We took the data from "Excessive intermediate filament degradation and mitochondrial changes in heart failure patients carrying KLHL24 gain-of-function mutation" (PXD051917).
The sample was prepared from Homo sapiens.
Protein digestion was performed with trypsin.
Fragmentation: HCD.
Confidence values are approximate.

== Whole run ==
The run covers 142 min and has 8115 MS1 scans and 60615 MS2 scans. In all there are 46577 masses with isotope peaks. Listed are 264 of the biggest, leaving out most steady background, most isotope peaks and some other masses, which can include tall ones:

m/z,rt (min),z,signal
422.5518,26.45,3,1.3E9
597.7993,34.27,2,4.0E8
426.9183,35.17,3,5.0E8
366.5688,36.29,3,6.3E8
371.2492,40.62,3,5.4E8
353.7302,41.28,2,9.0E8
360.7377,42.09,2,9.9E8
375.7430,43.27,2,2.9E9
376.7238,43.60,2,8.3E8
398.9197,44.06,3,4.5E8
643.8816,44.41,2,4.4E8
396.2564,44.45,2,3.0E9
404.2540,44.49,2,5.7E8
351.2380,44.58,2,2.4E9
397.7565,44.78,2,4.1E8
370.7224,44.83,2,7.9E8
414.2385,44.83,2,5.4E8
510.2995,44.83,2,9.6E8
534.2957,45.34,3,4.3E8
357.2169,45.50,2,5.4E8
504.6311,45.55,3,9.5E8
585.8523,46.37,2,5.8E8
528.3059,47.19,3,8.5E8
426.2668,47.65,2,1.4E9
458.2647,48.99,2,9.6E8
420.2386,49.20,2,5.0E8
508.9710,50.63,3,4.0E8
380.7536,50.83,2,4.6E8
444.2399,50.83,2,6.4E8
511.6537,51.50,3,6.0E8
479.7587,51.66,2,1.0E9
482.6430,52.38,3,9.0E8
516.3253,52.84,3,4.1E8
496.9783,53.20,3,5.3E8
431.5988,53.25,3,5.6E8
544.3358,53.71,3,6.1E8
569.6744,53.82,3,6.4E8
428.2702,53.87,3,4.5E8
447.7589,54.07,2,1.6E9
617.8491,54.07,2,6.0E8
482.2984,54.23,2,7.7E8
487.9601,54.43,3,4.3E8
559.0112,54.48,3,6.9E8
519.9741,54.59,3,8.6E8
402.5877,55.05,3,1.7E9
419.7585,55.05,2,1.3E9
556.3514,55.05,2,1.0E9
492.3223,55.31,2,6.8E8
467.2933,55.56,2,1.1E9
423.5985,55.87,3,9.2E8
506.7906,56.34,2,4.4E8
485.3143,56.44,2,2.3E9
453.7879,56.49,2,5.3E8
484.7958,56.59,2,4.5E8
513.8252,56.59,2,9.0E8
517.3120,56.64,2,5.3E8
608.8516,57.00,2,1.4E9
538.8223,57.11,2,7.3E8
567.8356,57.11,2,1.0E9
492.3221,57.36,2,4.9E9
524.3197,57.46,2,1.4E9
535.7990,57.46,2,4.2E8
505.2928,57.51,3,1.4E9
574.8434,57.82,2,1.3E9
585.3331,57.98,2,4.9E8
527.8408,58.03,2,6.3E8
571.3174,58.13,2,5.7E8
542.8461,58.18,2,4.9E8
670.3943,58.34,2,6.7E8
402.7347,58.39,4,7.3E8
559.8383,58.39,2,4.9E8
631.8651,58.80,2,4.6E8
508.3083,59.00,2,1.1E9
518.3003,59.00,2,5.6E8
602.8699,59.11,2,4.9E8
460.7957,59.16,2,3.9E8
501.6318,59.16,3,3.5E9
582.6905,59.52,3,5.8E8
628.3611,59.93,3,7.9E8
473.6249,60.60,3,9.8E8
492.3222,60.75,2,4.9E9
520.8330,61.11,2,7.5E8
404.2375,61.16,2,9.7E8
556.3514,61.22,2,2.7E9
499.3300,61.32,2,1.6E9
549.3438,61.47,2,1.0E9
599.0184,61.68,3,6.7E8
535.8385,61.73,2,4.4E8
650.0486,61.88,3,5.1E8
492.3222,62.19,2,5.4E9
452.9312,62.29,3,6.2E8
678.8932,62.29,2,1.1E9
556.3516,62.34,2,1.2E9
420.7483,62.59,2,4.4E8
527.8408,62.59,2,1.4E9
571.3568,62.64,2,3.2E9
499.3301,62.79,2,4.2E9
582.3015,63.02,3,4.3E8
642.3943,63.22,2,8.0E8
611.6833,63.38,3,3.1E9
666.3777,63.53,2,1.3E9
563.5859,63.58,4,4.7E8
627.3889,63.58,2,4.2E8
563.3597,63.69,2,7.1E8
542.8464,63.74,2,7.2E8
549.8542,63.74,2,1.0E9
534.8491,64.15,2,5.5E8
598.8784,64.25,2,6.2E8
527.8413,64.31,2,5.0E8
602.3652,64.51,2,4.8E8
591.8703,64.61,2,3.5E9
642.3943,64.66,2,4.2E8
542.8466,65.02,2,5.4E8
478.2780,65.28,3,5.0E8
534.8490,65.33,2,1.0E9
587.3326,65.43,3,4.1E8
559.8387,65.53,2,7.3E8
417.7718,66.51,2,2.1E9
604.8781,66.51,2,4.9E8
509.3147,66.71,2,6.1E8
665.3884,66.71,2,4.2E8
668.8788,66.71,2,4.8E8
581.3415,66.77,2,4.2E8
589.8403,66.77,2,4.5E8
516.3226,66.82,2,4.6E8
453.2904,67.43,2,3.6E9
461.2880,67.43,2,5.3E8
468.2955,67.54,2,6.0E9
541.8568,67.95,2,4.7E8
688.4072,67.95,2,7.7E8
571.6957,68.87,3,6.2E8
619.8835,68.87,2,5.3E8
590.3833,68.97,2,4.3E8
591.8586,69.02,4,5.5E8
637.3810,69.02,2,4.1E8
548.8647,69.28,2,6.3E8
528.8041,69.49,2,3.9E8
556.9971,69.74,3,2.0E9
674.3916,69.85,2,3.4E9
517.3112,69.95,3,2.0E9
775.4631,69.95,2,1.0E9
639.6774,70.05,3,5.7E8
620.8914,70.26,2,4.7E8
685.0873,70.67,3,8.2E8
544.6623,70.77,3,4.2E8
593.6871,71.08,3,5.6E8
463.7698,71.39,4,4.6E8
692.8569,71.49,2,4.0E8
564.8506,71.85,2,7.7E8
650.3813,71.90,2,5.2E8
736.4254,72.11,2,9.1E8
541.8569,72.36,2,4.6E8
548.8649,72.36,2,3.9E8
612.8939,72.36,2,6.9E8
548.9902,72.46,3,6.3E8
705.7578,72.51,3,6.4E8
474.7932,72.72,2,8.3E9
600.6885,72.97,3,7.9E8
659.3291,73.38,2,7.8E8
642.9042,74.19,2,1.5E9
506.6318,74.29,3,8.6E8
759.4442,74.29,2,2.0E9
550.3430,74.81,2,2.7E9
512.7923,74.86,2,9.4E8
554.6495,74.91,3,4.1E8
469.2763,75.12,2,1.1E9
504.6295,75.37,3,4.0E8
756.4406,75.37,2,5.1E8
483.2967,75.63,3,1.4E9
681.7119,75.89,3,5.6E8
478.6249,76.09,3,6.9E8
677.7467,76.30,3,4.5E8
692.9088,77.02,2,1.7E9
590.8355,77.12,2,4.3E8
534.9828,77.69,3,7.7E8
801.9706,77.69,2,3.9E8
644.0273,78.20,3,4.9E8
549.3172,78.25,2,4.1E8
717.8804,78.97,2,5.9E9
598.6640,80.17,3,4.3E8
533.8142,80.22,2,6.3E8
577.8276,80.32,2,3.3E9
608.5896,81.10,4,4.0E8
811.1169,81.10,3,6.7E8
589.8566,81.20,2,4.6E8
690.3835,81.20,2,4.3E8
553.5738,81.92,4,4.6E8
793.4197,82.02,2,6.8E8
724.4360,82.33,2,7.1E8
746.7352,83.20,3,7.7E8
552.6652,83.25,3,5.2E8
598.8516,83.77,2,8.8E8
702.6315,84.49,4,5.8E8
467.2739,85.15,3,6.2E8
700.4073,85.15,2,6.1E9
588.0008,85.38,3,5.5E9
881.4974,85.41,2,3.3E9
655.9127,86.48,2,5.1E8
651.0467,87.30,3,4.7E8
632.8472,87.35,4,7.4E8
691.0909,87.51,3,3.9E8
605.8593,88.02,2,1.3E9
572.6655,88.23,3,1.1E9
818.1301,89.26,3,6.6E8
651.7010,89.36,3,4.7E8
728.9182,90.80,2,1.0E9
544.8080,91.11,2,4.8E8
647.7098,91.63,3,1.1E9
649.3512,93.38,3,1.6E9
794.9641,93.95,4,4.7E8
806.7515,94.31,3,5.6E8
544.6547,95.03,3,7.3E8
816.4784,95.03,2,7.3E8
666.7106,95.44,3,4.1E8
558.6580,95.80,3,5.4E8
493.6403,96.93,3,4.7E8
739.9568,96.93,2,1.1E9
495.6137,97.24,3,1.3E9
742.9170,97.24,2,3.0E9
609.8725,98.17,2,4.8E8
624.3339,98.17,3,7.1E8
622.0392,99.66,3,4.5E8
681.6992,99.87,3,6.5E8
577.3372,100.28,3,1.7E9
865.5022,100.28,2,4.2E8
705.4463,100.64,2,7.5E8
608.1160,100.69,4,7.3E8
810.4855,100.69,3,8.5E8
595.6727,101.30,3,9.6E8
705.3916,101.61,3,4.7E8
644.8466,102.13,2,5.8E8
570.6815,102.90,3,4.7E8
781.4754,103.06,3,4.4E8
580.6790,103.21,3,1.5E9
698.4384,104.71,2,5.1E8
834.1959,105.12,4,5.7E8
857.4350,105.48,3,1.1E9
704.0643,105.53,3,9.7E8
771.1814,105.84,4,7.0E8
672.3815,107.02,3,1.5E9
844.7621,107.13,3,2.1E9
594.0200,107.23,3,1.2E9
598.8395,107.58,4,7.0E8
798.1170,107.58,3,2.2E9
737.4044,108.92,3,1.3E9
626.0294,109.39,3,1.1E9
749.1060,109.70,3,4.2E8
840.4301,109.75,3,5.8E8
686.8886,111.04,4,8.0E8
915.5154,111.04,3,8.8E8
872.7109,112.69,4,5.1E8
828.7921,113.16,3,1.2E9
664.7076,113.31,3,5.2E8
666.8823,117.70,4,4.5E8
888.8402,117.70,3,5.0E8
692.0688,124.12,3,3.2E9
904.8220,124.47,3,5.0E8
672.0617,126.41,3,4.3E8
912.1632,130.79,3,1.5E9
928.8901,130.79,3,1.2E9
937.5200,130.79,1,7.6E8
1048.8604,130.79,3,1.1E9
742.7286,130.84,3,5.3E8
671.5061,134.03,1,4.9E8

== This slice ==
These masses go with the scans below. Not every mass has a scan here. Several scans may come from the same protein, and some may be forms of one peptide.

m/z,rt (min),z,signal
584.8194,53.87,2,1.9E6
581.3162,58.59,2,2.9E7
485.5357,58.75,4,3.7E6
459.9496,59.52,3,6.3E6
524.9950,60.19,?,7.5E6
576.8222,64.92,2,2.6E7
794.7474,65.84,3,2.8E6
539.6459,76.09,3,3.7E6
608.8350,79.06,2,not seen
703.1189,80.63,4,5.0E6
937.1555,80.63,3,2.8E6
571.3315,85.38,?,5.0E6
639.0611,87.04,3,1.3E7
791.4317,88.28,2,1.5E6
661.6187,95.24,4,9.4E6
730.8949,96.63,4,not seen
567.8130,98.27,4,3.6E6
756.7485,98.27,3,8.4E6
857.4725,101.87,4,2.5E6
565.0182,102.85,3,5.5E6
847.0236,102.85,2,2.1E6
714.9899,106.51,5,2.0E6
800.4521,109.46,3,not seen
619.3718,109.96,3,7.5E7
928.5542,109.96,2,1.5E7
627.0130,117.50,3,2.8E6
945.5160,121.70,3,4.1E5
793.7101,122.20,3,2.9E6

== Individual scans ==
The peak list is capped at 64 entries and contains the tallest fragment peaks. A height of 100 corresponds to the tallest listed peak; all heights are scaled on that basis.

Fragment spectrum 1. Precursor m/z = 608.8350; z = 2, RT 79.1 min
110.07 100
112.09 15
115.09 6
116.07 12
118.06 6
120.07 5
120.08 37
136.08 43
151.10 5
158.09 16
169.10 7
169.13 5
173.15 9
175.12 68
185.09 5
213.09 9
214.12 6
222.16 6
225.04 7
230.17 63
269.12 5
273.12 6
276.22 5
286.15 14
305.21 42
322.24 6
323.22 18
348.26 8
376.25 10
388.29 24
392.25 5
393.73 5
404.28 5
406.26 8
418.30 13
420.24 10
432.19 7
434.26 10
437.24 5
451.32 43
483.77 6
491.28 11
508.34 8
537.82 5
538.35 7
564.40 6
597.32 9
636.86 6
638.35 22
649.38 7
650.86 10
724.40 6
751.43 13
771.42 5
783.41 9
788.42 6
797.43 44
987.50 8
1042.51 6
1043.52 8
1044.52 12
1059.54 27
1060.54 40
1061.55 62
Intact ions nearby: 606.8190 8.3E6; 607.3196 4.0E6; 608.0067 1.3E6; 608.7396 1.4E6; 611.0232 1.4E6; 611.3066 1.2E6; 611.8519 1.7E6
Proposed peptide: [TMTpro]-DAFLYQR
Confidence: probable, 95%
Runners-up: none found
From: Protein SERAC1 (SERAC1, Q96JX3)
Marked peaks: 112.09 is R-NH3 immonium, 120.08 is F immonium, 136.08 is Y immonium, 158.09 is y1-NH3+, 175.12 is y1+, 286.15 is y2-NH3+, 305.21 is tag ion, 392.25 is a1+, 420.24 is b1+, 491.28 is b2+, 638.35 is b3+, 751.43 is b4+, 797.43 is y6+

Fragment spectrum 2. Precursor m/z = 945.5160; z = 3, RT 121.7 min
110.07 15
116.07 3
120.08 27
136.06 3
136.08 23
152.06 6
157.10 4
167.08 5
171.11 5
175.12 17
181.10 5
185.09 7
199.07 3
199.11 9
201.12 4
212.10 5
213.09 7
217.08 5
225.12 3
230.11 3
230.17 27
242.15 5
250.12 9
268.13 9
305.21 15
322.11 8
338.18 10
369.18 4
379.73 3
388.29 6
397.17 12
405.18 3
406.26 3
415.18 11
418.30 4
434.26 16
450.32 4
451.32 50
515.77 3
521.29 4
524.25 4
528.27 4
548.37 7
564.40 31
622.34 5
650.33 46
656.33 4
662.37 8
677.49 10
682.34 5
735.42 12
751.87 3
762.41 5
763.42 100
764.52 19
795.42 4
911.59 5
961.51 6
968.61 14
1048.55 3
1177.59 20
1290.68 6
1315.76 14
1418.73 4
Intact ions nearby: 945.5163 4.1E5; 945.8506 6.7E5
Proposed peptide: [TMTpro]-ESEIPTSEIQTPSYGFSLLK[TMTpro]
Confidence: secure, 99%
Runners-up: none found
From: Protein AHNAK2 (AHNAK2, Q8IVF2)
Marked peaks: 120.08 is F immonium, 136.08 is Y immonium, 157.10 is PS-CO internal, 167.08 is PS-H2O internal, 171.11 is PT-CO internal, 181.10 is PT-H2O internal, 185.09 is PS internal, 199.07 is SE-H2O internal, 199.11 is PT internal, 201.12 is SL internal, 212.10 is QT-H2O internal, 217.08 is SE internal, 230.11 is QT internal, 242.15 is IQ internal, 305.21 is tag ion, 405.18 is PSYG internal, 406.26 is a1+, 415.18 is PTSE internal, 434.26 is b1+, 451.32 is y1+, 521.29 is b2+, 528.27 is PTSEI internal, 564.40 is y2+, 622.34 is a3+, 650.33 is b3+, 656.33 is PTSEIQ internal, 677.49 is y3+, 735.42 is a4+, 763.42 is b4+, 764.52 is y4+, 911.59 is y5+, 961.51 is b6+, 968.61 is y6+, 1048.55 is b7+, 1177.59 is b8+, 1290.68 is b9+, 1315.76 is y9+, 1418.73 is b10+

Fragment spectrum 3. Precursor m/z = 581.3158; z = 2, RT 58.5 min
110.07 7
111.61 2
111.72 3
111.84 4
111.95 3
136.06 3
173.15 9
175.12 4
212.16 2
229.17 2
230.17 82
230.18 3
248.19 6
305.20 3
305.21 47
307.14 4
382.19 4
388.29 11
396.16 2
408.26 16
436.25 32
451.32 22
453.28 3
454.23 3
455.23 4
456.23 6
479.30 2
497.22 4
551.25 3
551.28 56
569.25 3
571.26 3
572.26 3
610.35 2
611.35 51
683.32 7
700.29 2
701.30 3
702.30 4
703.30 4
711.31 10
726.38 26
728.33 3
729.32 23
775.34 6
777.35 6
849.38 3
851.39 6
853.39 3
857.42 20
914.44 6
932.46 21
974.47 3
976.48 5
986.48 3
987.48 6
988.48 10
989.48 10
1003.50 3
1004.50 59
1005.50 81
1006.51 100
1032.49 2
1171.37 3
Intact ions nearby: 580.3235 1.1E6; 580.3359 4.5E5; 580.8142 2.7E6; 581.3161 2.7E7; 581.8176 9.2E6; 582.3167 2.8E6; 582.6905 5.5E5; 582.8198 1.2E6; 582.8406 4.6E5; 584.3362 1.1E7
Proposed peptide: unassigned

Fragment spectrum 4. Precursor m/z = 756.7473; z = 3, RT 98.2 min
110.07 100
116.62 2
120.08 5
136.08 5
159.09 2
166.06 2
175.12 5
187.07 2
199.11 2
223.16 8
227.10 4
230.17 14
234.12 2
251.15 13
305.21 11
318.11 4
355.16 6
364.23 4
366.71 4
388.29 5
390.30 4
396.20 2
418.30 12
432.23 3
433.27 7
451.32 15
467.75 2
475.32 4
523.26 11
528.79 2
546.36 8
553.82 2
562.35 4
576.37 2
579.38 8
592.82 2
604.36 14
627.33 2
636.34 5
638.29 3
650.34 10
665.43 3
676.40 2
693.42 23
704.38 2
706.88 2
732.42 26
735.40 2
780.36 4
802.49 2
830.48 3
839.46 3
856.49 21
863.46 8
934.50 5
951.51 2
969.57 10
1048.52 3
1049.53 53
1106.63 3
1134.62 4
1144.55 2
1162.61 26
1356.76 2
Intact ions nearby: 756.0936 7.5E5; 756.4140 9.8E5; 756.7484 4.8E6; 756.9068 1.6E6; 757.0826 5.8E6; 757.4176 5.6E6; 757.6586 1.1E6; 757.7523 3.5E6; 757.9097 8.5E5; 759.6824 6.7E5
Proposed peptide: [TMTpro]-LGEQMADLHLYNQK[TMTpro]
Confidence: secure, 99%
Runners-up: none found
From: Fructosamine-3-kinase (FN3K, Q9H479)
Marked peaks: 110.07 is H immonium, 136.08 is Y immonium, 187.07 is GE internal, 223.16 is LH-CO internal, 251.15 is LH internal, 305.21 is tag ion, 318.11 is MAD internal, 364.23 is LHL internal, 390.30 is a1+, 418.30 is b1+, 451.32 is y1+, 475.32 is b2+, 553.82 is y6++, 562.35 is y2-NH3+, 576.37 is a3+, 579.38 is y2+, 604.36 is b3+, 650.34 is b9++, 676.40 is y3-NH3+, 693.42 is y3+, 706.88 is b10++, 732.42 is b4+, 839.46 is y4-NH3+, 856.49 is y4+, 863.46 is b5+, 934.50 is b6+, 969.57 is y5+, 1049.53 is b7+, 1106.63 is y6+, 1134.62 is precursor++, 1162.61 is b8+

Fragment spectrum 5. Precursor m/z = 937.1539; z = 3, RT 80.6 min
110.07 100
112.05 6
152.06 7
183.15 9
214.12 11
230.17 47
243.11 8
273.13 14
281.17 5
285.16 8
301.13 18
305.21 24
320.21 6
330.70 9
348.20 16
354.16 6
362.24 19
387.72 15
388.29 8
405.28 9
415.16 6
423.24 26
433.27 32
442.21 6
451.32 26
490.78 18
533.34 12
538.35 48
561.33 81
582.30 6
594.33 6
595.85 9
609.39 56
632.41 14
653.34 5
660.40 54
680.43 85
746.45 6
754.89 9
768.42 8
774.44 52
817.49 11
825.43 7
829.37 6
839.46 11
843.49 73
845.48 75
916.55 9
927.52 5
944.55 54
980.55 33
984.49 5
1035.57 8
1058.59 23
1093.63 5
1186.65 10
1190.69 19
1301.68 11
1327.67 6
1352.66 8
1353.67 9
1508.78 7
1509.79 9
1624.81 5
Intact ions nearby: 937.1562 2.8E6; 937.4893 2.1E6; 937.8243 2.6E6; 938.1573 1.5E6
Proposed peptide: [TMTpro]-GAQVNAVNQN[Deamidated]GC[Carbamidomethyl]TPLHYAASK[TMTpro]
Confidence: secure, 99%
Runners-up: none found
From: 26S proteasome non-ATPase regulatory subunit 10 (PSMD10, O75832)
Marked peaks: 110.07 is H immonium, 214.12 is VN internal, 243.11 is NQ internal, 273.13 is HY-CO internal, 285.16 is VNA internal, 301.13 is HY internal, 305.21 is tag ion, 348.20 is PLH internal, 362.24 is b1+, 405.28 is a2+, 415.16 is NQN[Deamidated]G internal, 433.27 is b2+, 451.32 is y1+, 490.78 is y6++, 533.34 is a3+, 538.35 is y2+, 561.33 is b3+, 582.30 is PLHYA internal, 595.85 is y8++, 609.39 is y3+, 632.41 is a4+, 653.34 is PLHYAA internal, 660.40 is b4+, 680.43 is y4+, 746.45 is a5+, 754.89 is y11++, 774.44 is b5+, 817.49 is a6+, 843.49 is y5+, 845.48 is b6+, 916.55 is a7+, 927.52 is b7-NH3+, 944.55 is b7+, 980.55 is y6+, 1058.59 is b8+, 1093.63 is y7+, 1186.65 is b9+, 1190.69 is y8+, 1301.68 is b10+, 1508.78 is y11+, 1509.79 is y11+ M+1

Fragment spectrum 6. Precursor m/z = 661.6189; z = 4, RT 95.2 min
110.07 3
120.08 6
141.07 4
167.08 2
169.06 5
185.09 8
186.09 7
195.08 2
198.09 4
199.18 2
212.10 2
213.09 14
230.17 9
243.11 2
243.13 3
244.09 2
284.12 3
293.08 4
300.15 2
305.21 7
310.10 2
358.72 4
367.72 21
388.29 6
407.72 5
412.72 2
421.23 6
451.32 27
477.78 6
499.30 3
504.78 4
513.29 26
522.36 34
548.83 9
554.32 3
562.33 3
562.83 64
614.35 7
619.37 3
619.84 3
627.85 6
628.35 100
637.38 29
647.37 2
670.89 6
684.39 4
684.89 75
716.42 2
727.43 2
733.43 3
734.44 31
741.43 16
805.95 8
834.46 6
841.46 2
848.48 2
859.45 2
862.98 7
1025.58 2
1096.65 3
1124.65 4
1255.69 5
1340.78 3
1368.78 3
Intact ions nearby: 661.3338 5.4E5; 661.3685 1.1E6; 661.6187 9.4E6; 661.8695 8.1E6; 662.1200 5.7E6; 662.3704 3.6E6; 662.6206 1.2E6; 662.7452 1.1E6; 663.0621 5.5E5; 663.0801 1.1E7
Proposed peptide: [TMTpro]-NRHEIAVMLLEGGANPDAK[TMTpro]
Confidence: secure, 99%
Runners-up: none found
From: 26S proteasome non-ATPase regulatory subunit 10 (PSMD10, O75832)
Marked peaks: 110.07 is H immonium, 185.09 is PD-CO internal, 186.09 is AN internal, 212.10 is NP internal, 213.09 is PD internal, 243.11 is GAN internal, 243.13 is EI internal, 244.09 is EGG internal, 284.12 is PDA internal, 300.15 is LEG internal, 305.21 is tag ion, 358.72 is y4-H2O++, 367.72 is y4++, 412.72 is b4-NH3++, 421.23 is b4++, 451.32 is y1+, 477.78 is b5++, 504.78 is b6-NH3++, 513.29 is b6++, 522.36 is y2+, 554.32 is b7-NH3++, 562.83 is b7++, 619.37 is y3-H2O+, 619.84 is b8-NH3++, 628.35 is b8++, 637.38 is y3+, 684.89 is b9++, 716.42 is y4-H2O+, 734.44 is y4+, 741.43 is b10++, 805.95 is b11++, 834.46 is b12++, 841.46 is b4+, 848.48 is y5+, 862.98 is b13++, 1025.58 is b6+, 1096.65 is a7+, 1124.65 is b7+, 1255.69 is b8+, 1340.78 is a9+, 1368.78 is b9+

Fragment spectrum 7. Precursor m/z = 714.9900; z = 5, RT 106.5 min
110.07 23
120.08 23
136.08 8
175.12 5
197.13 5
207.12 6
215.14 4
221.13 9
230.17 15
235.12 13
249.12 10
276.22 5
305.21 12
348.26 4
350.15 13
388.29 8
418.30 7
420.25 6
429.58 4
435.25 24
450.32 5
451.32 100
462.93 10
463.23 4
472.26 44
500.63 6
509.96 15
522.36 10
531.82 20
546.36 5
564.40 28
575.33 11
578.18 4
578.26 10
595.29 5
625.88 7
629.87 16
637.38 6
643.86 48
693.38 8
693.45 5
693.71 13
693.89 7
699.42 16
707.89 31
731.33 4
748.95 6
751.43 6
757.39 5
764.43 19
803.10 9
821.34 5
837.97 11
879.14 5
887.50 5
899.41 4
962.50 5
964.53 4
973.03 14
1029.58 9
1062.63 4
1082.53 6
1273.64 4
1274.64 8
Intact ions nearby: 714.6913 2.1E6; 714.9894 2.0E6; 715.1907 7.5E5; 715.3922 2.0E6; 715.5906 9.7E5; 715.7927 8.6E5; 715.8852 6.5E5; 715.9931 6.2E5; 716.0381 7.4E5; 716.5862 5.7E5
Proposed peptide: [TMTpro]-IIRYPDSHQLFVGNLPHDIDENELK[TMTpro]
Confidence: secure, 99%
Runners-up: none found
From: Ras GTPase-activating protein-binding protein 2 (G3BP2, Q9UN86)
Marked peaks: 110.07 is H immonium, 120.08 is F immonium, 136.08 is Y immonium, 207.12 is PH-CO internal, 235.12 is PH internal, 305.21 is tag ion, 350.15 is PHD internal, 418.30 is b1+, 429.58 is b8+++, 451.32 is y1+, 463.23 is LPHD internal, 472.26 is b9+++, 509.96 is b10+++, 531.82 is b6++, 564.40 is y2+, 575.33 is b7++, 578.26 is PHDID internal, 643.86 is b8++, 693.45 is y3+, 707.89 is b9++, 757.39 is y10++, 764.43 is b10++, 803.10 is b18+++, 837.97 is b11++, 879.14 is b20+++, 887.50 is b12++, 964.53 is b14-NH3++, 973.03 is b14++, 1029.58 is b15++, 1062.63 is b6+

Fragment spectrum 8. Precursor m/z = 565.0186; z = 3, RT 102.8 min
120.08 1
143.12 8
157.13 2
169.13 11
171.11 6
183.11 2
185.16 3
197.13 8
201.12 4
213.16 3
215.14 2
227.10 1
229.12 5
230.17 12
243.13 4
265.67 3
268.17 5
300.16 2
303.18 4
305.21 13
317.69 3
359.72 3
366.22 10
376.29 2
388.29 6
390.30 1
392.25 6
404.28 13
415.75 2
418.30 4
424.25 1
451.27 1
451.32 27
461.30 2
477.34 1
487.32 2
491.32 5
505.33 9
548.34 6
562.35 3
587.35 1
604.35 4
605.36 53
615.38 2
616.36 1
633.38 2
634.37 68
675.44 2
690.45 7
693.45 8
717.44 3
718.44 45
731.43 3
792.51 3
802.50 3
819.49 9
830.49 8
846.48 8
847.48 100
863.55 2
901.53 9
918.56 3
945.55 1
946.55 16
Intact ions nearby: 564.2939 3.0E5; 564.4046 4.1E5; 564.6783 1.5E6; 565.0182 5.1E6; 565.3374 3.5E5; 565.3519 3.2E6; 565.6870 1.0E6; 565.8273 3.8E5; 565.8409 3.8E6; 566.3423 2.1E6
Proposed peptide: [TMTpro]-SLEPVAVELK[TMTpro]
Confidence: secure, 99%
Runners-up: none found
From: Phosphoglycerate kinase 1 (PGK1, P00558)
Marked peaks: 268.17 is PVA internal, 300.16 is AVE internal, 305.21 is tag ion, 392.25 is b1+, 451.32 is y1+, 477.34 is a2+, 487.32 is b2-H2O+, 505.33 is b2+, 616.36 is b3-H2O+, 634.37 is b3+, 675.44 is y3-H2O+, 693.45 is y3+, 731.43 is b4+, 792.51 is y4+, 802.50 is a5+, 830.49 is b5+, 863.55 is y5+, 901.53 is b6+

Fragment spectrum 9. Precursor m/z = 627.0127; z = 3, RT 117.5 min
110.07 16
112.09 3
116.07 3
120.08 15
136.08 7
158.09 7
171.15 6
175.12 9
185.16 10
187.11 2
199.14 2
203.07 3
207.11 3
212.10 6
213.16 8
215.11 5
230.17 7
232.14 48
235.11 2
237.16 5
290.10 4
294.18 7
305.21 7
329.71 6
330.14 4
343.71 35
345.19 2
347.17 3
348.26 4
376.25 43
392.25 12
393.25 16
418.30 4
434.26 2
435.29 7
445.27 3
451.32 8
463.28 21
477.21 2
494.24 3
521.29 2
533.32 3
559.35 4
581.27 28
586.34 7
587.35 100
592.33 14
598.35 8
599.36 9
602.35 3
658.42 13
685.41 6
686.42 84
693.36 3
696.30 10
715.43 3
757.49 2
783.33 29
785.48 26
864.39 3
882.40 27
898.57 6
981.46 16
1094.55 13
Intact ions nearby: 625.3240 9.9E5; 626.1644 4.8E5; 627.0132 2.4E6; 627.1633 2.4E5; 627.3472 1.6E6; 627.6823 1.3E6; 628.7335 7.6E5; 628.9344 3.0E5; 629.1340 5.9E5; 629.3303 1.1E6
Proposed peptide: [TMTpro]-APNVVLVVSDSFDGR
Confidence: secure, 99%
Runners-up: none found
From: Arylsulfatase K (ARSK, Q6UWY0)
Marked peaks: 112.09 is R-NH3 immonium, 120.08 is F immonium, 158.09 is y1-NH3+, 171.15 is VV-CO internal, 175.12 is y1+, 185.16 is VL-CO internal, 187.11 is VS internal, 199.14 is VV internal, 203.07 is SD internal, 207.11 is SF-CO internal, 212.10 is PN internal, 213.16 is VL internal, 215.11 is y2-NH3+, 232.14 is y2+, 235.11 is SF internal, 290.10 is SDS internal, 305.21 is tag ion, 330.14 is y3-NH3+, 347.17 is y3+, 348.26 is a1+, 376.25 is b1+, 477.21 is y4-NH3+, 494.24 is y4+, 559.35 is a3+, 581.27 is y5+, 587.35 is b3+, 658.42 is a4+, 686.42 is b4+, 696.30 is y6+, 757.49 is a5+, 783.33 is y7+, 785.48 is b5+, 864.39 is y8-H2O+, 882.40 is y8+, 898.57 is b6+, 981.46 is y9+, 1094.55 is y10+

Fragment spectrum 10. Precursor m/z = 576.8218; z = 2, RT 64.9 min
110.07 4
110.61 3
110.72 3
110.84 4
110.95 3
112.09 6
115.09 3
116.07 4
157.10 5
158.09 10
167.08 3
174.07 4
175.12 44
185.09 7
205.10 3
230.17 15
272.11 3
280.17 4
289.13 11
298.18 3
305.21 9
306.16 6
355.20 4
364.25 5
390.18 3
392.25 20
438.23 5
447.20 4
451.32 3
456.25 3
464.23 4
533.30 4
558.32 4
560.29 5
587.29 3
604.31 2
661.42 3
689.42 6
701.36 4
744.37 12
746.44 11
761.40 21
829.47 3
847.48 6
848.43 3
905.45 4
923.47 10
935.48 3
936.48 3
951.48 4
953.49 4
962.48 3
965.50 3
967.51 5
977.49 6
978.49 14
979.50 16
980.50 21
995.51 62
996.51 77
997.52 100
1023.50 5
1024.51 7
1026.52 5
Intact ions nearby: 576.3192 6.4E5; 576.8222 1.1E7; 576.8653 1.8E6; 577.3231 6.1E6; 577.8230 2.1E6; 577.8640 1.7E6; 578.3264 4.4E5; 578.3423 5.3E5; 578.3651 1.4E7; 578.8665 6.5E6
Proposed peptide: [TMTpro]-SPSLGTMR
Confidence: secure, 99%
Runners-up: none found
From: Fructosamine-3-kinase (FN3K, Q9H479)
Marked peaks: 112.09 is R-NH3 immonium, 158.09 is y1-NH3+, 175.12 is y1+, 280.17 is PSL-H2O internal, 289.13 is y2-NH3+, 298.18 is PSL internal, 305.21 is tag ion, 306.16 is y2+, 355.20 is PSLG internal, 364.25 is a1+, 390.18 is y3-NH3+, 392.25 is b1+, 447.20 is y4-NH3+, 456.25 is PSLGT internal, 464.23 is y4+, 558.32 is b3-H2O+, 560.29 is y5-NH3+, 587.29 is PSLGTM internal, 661.42 is a4+, 689.42 is b4+, 744.37 is y7-NH3+, 746.44 is b5+, 761.40 is y7+, 829.47 is b6-H2O+, 847.48 is b6+

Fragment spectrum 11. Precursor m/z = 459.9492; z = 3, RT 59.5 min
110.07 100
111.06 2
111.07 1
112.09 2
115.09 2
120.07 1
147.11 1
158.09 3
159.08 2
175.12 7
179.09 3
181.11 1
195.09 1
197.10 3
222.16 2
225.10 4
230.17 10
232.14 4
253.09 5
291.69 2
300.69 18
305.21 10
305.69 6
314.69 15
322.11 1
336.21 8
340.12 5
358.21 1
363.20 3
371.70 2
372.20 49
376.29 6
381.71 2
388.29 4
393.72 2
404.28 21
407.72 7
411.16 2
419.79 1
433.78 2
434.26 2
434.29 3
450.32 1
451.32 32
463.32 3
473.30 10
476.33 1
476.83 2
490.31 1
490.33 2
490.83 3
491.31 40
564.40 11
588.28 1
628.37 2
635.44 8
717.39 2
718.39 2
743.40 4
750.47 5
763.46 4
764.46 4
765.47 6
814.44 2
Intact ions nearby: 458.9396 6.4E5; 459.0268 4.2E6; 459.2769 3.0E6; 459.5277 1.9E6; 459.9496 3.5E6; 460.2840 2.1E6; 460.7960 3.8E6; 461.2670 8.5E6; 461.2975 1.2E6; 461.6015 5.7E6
Proposed peptide: [TMTpro]-VSHDAIK[TMTpro]
Confidence: secure, 99%
Runners-up: none found
From: Arylsulfatase K (ARSK, Q6UWY0)
Marked peaks: 110.07 is H immonium, 197.10 is SH-CO internal, 225.10 is SH internal, 253.09 is HD internal, 305.21 is tag ion, 305.69 is b3-H2O++, 314.69 is b3++, 322.11 is SHD-H2O internal, 340.12 is SHD internal, 363.20 is b4-H2O++, 372.20 is b4++, 376.29 is a1+, 404.28 is b1+, 407.72 is b5++, 411.16 is SHDA internal, 451.32 is y1+, 463.32 is a2+, 473.30 is b2-H2O+, 491.31 is b2+, 564.40 is y2+, 628.37 is b3+, 635.44 is y3+, 743.40 is b4+, 750.47 is y4+, 814.44 is b5+

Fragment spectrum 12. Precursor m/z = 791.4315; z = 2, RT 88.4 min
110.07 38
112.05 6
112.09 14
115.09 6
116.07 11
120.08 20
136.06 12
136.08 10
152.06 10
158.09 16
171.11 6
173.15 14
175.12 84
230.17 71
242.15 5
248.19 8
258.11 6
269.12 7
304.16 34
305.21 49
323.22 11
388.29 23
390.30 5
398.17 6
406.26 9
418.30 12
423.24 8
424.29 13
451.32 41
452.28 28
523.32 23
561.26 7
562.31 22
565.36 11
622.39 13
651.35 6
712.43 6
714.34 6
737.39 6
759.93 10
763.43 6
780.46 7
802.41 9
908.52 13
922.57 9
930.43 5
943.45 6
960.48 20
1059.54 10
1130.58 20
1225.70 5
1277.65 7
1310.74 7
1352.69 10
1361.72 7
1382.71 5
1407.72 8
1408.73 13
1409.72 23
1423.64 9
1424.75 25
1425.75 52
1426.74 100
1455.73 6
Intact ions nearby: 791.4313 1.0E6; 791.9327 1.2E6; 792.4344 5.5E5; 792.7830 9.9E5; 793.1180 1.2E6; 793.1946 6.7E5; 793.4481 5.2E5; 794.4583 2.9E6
Proposed peptide: [TMTpro]-FAVGTAGLGAEER
Confidence: secure, 99%
Runners-up: none found
From: Beta-1,3-galactosyltransferase 6 (B3GALT6, Q96L58)
Marked peaks: 112.09 is R-NH3 immonium, 120.08 is F immonium, 158.09 is y1-NH3+, 175.12 is y1+, 242.15 is AGL internal, 258.11 is GAE internal, 304.16 is y2+, 305.21 is tag ion, 424.29 is a1+, 452.28 is b1+, 523.32 is b2+, 561.26 is y5+, 622.39 is b3+, 714.34 is y7-NH3+, 780.46 is b5+, 802.41 is y8+, 908.52 is b7+, 943.45 is y10-NH3+, 960.48 is y10+, 1059.54 is y11+, 1130.58 is y12+

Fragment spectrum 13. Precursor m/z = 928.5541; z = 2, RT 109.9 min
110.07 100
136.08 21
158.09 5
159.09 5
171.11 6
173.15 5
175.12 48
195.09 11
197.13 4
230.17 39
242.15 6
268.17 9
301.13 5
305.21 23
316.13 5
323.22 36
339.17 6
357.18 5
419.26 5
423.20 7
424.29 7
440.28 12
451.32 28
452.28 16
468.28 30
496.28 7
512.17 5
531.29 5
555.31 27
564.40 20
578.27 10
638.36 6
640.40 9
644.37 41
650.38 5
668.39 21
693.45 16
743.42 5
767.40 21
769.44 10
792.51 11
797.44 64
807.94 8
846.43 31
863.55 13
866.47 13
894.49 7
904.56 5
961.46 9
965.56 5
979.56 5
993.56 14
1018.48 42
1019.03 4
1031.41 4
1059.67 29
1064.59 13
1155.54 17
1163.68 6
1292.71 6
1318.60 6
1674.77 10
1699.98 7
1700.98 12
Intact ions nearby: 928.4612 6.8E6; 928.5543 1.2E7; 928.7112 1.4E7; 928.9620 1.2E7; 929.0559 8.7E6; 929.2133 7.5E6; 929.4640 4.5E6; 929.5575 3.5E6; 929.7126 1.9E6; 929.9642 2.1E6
Compared with scan 8, the neutral mass is about 163.06 Da heavier. Recurring here: scan 8's y1+, y3+, y4+ and y5+. Moved by the same mass: that scan's b1+ to 555.31 (b2+ here), b2+ to 668.39 (b3+ here), b3+ to 797.44 (b4+ here), b4+ to 894.49 (b5+ here), b5+ to 993.56 (b6+ here).
Proposed peptide: [TMTpro]-YSLEPVAVELK[TMTpro]
Confidence: secure, 99%
Runners-up: none found
From: Phosphoglycerate kinase 1 (PGK1, P00558)
Marked peaks: 136.08 is Y immonium, 268.17 is PVA internal, 305.21 is tag ion, 440.28 is a1+, 451.32 is y1+, 468.28 is b1+, 496.28 is PVAVE internal, 555.31 is b2+, 564.40 is y2+, 640.40 is a3+, 650.38 is b3-H2O+, 668.39 is b3+, 693.45 is y3+, 769.44 is a4+, 792.51 is y4+, 797.44 is b4+, 863.55 is y5+, 894.49 is b5+, 965.56 is a6+, 993.56 is b6+, 1059.67 is y7+, 1064.59 is b7+, 1292.71 is b9+

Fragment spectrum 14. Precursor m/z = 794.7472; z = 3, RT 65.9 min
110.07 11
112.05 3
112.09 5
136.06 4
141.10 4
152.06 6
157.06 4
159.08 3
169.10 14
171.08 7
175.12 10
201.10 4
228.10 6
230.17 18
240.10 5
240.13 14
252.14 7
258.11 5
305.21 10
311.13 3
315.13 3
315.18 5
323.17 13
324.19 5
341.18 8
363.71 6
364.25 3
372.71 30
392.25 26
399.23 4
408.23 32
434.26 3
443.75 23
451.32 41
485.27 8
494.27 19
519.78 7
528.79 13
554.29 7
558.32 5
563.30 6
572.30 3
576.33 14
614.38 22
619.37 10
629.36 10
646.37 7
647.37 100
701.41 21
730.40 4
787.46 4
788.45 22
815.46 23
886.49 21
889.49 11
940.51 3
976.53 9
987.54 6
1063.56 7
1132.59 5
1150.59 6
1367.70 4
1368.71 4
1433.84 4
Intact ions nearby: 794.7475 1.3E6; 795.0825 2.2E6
Proposed peptide: [TMTpro]-SPSAPAATSSASSSTSSYK[TMTpro]
Confidence: secure, 99%
Runners-up: none found
From: Leucine-rich repeat-containing protein 41 (LRRC41, Q15345)
Marked peaks: 141.10 is AP-CO internal, 159.08 is SA internal, 169.10 is AP internal, 240.13 is APA internal, 305.21 is tag ion, 341.18 is PAAT internal, 364.25 is a1+, 392.25 is b1+, 451.32 is y1+, 558.32 is b3-H2O+, 576.33 is b3+, 614.38 is y2+, 619.37 is a4+, 629.36 is b4-H2O+, 647.37 is b4+, 701.41 is y3+, 787.46 is a6+, 788.45 is y4+, 815.46 is b6+, 886.49 is b7+, 889.49 is y5+, 976.53 is y6+, 987.54 is b8+, 1063.56 is y7+, 1132.59 is y8-H2O+, 1150.59 is y8+

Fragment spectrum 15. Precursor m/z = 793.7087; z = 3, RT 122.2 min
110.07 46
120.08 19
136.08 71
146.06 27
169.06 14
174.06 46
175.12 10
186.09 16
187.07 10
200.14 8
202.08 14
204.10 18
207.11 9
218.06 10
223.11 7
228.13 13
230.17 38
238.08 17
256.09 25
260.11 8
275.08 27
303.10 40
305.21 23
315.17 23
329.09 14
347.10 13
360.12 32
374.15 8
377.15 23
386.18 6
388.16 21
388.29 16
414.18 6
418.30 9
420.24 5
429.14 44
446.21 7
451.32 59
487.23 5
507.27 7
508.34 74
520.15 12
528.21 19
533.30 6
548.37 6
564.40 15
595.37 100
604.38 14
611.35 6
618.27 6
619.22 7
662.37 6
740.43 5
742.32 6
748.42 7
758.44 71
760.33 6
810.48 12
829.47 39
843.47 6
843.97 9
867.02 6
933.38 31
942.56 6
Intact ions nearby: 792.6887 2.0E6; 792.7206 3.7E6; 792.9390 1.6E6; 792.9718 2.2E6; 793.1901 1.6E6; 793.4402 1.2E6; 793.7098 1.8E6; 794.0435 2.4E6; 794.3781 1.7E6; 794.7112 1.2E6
Proposed peptide: [Acetyl]-MEGC[Carbamidomethyl]VSNLMVC[Carbamidomethyl]NLAYSGK[TMTpro]
Confidence: secure, 99%
Runners-up: none found
From: 26S proteasome non-ATPase regulatory subunit 10 (PSMD10, O75832)
Marked peaks: 136.08 is Y immonium, 146.06 is a1+, 169.06 is EG-H2O internal, 174.06 is b1+, 187.07 is EG internal, 200.14 is NL-CO internal, 202.08 is SN internal, 218.06 is GC[Carbamidomethyl] internal, 228.13 is NL internal, 260.11 is C[Carbamidomethyl]V internal, 275.08 is C[Carbamidomethyl]N internal, 303.10 is b2+, 305.21 is tag ion, 315.17 is SNL internal, 329.09 is EGC[Carbamidomethyl]-H2O internal, 347.10 is EGC[Carbamidomethyl] internal, 360.12 is b3+, 374.15 is VC[Carbamidomethyl]N internal, 388.16 is C[Carbamidomethyl]NL internal, 446.21 is SNLM internal, 451.32 is y1+, 487.23 is VC[Carbamidomethyl]NL internal, 508.34 is y2+, 520.15 is b4+, 595.37 is y3+, 619.22 is b5+, 740.43 is y4-H2O+, 758.44 is y4+, 829.47 is y5+, 933.38 is b8+, 942.56 is y6+

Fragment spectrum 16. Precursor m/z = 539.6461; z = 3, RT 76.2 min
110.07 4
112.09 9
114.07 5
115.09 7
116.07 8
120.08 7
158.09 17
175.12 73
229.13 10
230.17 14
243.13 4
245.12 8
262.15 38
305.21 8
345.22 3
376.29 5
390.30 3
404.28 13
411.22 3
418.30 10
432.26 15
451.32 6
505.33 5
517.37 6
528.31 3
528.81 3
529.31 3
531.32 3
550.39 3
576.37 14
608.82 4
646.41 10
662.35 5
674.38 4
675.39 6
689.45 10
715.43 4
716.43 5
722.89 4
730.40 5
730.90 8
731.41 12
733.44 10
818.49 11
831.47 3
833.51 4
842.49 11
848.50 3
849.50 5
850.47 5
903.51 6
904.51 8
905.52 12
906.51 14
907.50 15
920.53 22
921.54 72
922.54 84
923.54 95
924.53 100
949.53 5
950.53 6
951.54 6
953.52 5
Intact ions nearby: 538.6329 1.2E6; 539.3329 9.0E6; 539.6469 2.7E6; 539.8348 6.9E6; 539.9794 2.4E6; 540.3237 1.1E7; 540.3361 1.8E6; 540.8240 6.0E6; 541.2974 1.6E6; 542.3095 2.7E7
Proposed peptide: [TMTpro]-QEGRPMVNLIR
Confidence: probable, 90%
Runners-up: none found
From: Arylsulfatase K (ARSK, Q6UWY0)
Marked peaks: 112.09 is R-NH3 immonium, 158.09 is y1-NH3+, 175.12 is y1+, 305.21 is tag ion, 528.31 is y9++, 528.81 is y9++ M+1, 529.31 is y9++ M+2, 608.82 is b8++, 842.49 is y7+

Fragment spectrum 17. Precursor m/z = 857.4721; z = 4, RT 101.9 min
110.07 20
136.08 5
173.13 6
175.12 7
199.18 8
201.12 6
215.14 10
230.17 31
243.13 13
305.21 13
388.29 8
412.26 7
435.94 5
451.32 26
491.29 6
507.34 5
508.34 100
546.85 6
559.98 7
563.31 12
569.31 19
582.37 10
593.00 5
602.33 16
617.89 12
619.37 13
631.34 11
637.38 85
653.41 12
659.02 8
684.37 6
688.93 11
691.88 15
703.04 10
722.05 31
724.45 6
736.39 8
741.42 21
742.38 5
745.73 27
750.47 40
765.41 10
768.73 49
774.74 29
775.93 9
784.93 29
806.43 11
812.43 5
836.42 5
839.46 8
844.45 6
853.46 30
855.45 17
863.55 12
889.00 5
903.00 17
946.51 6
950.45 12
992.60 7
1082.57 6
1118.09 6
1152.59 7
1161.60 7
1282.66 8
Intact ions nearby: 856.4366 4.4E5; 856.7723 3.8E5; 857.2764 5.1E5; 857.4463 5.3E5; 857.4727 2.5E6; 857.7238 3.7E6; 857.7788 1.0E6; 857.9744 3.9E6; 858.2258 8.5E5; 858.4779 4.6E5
Proposed peptide: [TMTpro]-WNTEDK[TMTpro]VSHVSTGGGASLELLEGK[TMTpro]
Confidence: secure, 99%
Runners-up: none found
From: Phosphoglycerate kinase 1 (PGK1, P00558) (or a close relative)
Marked peaks: 110.07 is H immonium, 173.13 is SL-CO internal, 201.12 is SL internal, 215.14 is LE-CO internal, 243.13 is LE internal, 305.21 is tag ion, 451.32 is y1+, 491.29 is b1+, 508.34 is y2+, 569.31 is b9+++, 602.33 is b10+++, 619.37 is y3-H2O+, 631.34 is b11+++, 637.38 is y3+, 691.88 is b6++, 703.04 is b14+++, 722.05 is b15+++, 741.42 is b7++, 745.73 is b16+++, 750.47 is y4+, 774.74 is b17+++, 775.93 is b8-H2O++, 784.93 is b8++, 812.43 is b18+++, 844.45 is b9-H2O++, 853.46 is b9++, 855.45 is b19+++, 863.55 is y5+, 903.00 is b10++, 946.51 is b11++, 950.45 is b5+, 992.60 is y6+, 1082.57 is b15++, 1118.09 is b16++, 1152.59 is b17-H2O++, 1161.60 is b17++, 1282.66 is b19++

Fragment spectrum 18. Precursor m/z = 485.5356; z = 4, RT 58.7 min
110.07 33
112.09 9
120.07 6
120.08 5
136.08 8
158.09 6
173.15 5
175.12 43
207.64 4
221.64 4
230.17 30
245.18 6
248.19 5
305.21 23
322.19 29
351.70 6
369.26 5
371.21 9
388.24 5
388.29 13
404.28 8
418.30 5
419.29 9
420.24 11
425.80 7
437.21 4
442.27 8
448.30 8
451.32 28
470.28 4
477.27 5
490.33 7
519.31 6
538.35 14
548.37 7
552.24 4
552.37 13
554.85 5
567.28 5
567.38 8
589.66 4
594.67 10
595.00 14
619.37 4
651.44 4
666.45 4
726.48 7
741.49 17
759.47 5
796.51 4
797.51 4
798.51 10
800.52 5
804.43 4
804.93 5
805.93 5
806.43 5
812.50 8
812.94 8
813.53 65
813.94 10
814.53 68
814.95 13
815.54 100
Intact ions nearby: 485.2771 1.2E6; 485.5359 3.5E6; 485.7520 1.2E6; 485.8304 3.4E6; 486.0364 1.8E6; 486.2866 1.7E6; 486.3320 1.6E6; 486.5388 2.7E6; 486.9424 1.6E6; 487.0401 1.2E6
Proposed peptide: [TMTpro]-LK[TMTpro]EEENTVGRR
Confidence: probable, 90%
Runners-up: none found
From: Fructosamine-3-kinase (FN3K, Q9H479)
Marked peaks: 112.09 is R-NH3 immonium, 158.09 is y1-NH3+, 175.12 is y1+, 305.21 is tag ion, 351.70 is y6++, 371.21 is y3-NH3+, 388.24 is y3+, 418.30 is b1+, 425.80 is b2++, 470.28 is y4-NH3+, 490.33 is b3++, 554.85 is b4++, 619.37 is b5++

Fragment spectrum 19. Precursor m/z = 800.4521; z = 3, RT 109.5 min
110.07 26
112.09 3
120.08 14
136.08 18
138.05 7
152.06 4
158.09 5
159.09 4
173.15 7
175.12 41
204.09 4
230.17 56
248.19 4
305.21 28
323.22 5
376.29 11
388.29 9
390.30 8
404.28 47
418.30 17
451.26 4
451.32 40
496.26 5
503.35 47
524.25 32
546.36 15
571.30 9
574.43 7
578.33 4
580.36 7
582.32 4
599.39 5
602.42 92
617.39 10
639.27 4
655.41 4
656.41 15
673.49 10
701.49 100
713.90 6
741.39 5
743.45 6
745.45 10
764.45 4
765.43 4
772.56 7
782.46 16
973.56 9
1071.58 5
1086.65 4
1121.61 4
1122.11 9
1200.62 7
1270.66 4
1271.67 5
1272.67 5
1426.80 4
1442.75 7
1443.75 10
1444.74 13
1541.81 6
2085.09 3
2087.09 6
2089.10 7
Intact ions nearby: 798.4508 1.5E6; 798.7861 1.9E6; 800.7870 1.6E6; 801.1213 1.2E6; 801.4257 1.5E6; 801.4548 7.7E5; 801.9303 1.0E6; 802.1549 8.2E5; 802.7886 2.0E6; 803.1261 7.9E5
Proposed peptide: [TMTpro]-LQAQLDLIEK[TMTpro]DYADR
Confidence: secure, 99%
Runners-up: none found
From: Fructosamine-3-kinase (FN3K, Q9H479)
Marked peaks: 112.09 is R-NH3 immonium, 136.08 is Y immonium, 158.09 is y1-NH3+, 175.12 is y1+, 305.21 is tag ion, 390.30 is a1+, 418.30 is b1+, 524.25 is y4+, 546.36 is b2+, 617.39 is b3+, 639.27 is y5+, 713.90 is y9++, 745.45 is b4+, 973.56 is b6+, 1071.58 is y6+, 1086.65 is b7+, 1200.62 is y7+, 1426.80 is y9+, 1541.81 is y10+

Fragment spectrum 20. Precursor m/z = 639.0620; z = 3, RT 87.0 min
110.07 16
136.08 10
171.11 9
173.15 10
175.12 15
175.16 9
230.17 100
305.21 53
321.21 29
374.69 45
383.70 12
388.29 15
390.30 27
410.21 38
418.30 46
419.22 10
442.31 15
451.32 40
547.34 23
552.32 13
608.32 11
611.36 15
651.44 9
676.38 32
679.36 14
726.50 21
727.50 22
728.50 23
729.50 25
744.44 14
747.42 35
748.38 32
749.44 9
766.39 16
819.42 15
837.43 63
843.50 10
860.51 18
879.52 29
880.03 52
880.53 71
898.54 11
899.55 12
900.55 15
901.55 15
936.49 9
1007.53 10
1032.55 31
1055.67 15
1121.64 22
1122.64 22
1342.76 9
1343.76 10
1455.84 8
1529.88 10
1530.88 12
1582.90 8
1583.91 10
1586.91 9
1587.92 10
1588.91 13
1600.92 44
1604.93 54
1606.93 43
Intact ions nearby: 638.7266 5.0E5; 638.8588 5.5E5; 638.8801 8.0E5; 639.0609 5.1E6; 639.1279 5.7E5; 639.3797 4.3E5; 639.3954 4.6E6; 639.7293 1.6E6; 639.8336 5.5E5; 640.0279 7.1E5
Proposed peptide: [TMTpro]-ELEAAVDK[TMTpro]K[TMTpro]
Confidence: uncertain, 40%
Runners-up: [TMTpro]-LEEAAVDK[TMTpro]K[TMTpro] (outside chance, 35%); something unlisted (outside chance, 25%)
These differ by one swap of neighbours.
From: Spectrin beta chain, non-erythrocytic 5 (SPTBN5, Q9NRC6), if the peptide is right
Marked peaks (top candidate): 305.21 is tag ion, 442.31 is y2++, 451.32 is y1+, 547.34 is b2+, 676.38 is b3+, 747.42 is b4+, 1032.55 is b7+

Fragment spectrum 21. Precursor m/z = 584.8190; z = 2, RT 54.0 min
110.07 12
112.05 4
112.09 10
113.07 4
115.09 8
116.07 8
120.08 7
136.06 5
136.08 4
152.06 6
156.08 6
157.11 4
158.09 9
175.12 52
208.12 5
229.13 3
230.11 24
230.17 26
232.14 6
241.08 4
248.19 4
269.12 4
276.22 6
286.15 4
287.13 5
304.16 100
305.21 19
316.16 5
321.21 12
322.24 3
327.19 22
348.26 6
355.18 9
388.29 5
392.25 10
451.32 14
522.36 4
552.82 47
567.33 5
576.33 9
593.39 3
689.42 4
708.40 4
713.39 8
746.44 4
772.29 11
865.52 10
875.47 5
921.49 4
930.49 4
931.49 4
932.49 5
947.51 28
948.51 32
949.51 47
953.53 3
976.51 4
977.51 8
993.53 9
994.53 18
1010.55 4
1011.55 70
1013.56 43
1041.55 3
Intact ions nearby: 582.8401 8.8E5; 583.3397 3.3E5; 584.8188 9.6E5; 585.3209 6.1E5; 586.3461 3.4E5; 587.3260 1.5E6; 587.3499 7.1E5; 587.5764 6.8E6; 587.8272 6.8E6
Compared with scan 10, the neutral mass is about 15.99 Da heavier. The peaks in common include scan 10's b1+, b4+, b5+ and y1+.
Proposed peptide: [TMTpro]-SPSLGTM[Oxidation]R
Confidence: probable, 90%
Runners-up: none found
From: Fructosamine-3-kinase (FN3K, Q9H479)
Marked peaks: 112.09 is R-NH3 immonium, 157.11 is y1-H2O+, 158.09 is y1-NH3+, 175.12 is y1+, 305.21 is tag ion, 392.25 is b1+, 552.82 is precursor-CH4SO++, 576.33 is b3+, 689.42 is b4+, 713.39 is y7-CH4SO+, 746.44 is b5+, 976.51 is b7-H2O+, 994.53 is b7+

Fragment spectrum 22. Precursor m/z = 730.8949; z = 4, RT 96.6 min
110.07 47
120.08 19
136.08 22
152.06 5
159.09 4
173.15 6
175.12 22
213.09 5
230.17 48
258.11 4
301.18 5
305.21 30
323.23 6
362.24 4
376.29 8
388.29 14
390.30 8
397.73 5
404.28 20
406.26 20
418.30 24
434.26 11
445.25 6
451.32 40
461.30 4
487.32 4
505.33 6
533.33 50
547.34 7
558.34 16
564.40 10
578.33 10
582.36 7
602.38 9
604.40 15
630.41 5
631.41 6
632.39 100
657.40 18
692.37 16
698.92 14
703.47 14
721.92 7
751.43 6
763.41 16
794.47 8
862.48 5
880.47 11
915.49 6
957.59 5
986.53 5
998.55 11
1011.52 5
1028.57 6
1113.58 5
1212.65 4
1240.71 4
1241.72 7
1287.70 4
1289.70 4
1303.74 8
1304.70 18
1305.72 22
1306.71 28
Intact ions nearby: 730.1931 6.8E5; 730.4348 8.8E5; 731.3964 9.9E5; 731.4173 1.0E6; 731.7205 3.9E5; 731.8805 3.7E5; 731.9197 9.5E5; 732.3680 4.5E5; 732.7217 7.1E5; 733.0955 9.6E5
Proposed peptide: [TMTpro]-IC[Carbamidomethyl]NAVSPDK[TMTpro]DVDGFHVINVGR
Confidence: secure, 99%
Runners-up: none found
From: Bifunctional methylenetetrahydrofolate dehydrogenase/cyclohydrolase, mitochondrial (MTHFD2, P13995)
Marked peaks: 110.07 is H immonium, 120.08 is F immonium, 175.12 is y1+, 305.21 is tag ion, 390.30 is a1+, 397.73 is y7++, 418.30 is b1+, 445.25 is y4+, 558.34 is y5+, 578.33 is b2+, 657.40 is y6+, 692.37 is b3+, 763.41 is b4+, 794.47 is y7+, 862.48 is b5+, 986.53 is y15++, 998.55 is y9+, 1113.58 is y10+, 1212.65 is y11+

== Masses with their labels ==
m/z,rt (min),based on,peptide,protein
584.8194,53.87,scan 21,[TMTpro]-SPSLGTM[Oxidation]R,FN3K
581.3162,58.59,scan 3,unassigned,-
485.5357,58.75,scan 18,[TMTpro]-LK[TMTpro]EEENTVGRR,FN3K
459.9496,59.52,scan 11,[TMTpro]-VSHDAIK[TMTpro],ARSK
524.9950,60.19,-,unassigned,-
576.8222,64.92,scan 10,[TMTpro]-SPSLGTMR,FN3K
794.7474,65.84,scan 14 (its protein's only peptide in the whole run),[TMTpro]-SPSAPAATSSASSSTSSYK[TMTpro],LRRC41 (rests on one peptide)
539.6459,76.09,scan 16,[TMTpro]-QEGRPMVNLIR,ARSK
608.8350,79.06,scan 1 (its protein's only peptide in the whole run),[TMTpro]-DAFLYQR,SERAC1 (rests on one peptide)
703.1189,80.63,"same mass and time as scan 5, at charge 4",[TMTpro]-GAQVNAVNQN[Deamidated]GC[Carbamidomethyl]TPLHYAASK[TMTpro],PSMD10
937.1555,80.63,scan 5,[TMTpro]-GAQVNAVNQN[Deamidated]GC[Carbamidomethyl]TPLHYAASK[TMTpro],PSMD10
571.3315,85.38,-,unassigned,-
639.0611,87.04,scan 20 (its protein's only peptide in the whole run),[TMTpro]-ELEAAVDK[TMTpro]K[TMTpro] (only a guess),"SPTBN5, if the peptide is right (rests on one peptide)"
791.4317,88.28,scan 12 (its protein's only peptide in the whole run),[TMTpro]-FAVGTAGLGAEER,B3GALT6 (rests on one peptide)
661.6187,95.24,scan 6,[TMTpro]-NRHEIAVMLLEGGANPDAK[TMTpro],PSMD10
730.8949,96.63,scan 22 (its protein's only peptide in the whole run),[TMTpro]-IC[Carbamidomethyl]NAVSPDK[TMTpro]DVDGFHVINVGR,MTHFD2 (rests on one peptide)
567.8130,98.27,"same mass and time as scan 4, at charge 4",[TMTpro]-LGEQMADLHLYNQK[TMTpro],FN3K
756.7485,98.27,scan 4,[TMTpro]-LGEQMADLHLYNQK[TMTpro],FN3K
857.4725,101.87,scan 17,[TMTpro]-WNTEDK[TMTpro]VSHVSTGGGASLELLEGK[TMTpro],PGK1 (or a close relative)
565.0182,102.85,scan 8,[TMTpro]-SLEPVAVELK[TMTpro],PGK1
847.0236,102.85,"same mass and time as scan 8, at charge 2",[TMTpro]-SLEPVAVELK[TMTpro],PGK1
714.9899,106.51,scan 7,[TMTpro]-IIRYPDSHQLFVGNLPHDIDENELK[TMTpro],G3BP2
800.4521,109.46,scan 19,[TMTpro]-LQAQLDLIEK[TMTpro]DYADR,FN3K
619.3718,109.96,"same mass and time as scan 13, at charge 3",[TMTpro]-YSLEPVAVELK[TMTpro],PGK1
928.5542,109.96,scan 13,[TMTpro]-YSLEPVAVELK[TMTpro],PGK1
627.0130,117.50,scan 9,[TMTpro]-APNVVLVVSDSFDGR,ARSK
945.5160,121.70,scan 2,[TMTpro]-ESEIPTSEIQTPSYGFSLLK[TMTpro],AHNAK2
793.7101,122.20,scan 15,[Acetyl]-MEGC[Carbamidomethyl]VSNLMVC[Carbamidomethyl]NLAYSGK[TMTpro],PSMD10

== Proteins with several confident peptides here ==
- Scans 4, 10, 18, 19 and 21: 4 peptides of Fructosamine-3-kinase (FN3K, Q9H479). These scans cover residues 103-116, 121-131, 173-187 and 298-305 of its 309 residues.
- Scans 5, 6 and 15: 3 peptides of 26S proteasome non-ATPase regulatory subunit 10 (PSMD10, O75832). These scans cover residues 1-18 and 96-135 of its 226 residues.
- Scans 8, 13 and 17: 3 peptides of Phosphoglycerate kinase 1 (PGK1, P00558). These scans cover residues 76-86 and 383-406 of its 417 residues. 1 of the peptides could also come from a close relative.
- Scans 9, 11 and 16: 3 peptides of Arylsulfatase K (ARSK, Q6UWY0). These scans cover residues 31-45, 155-165 and 234-240 of its 536 residues.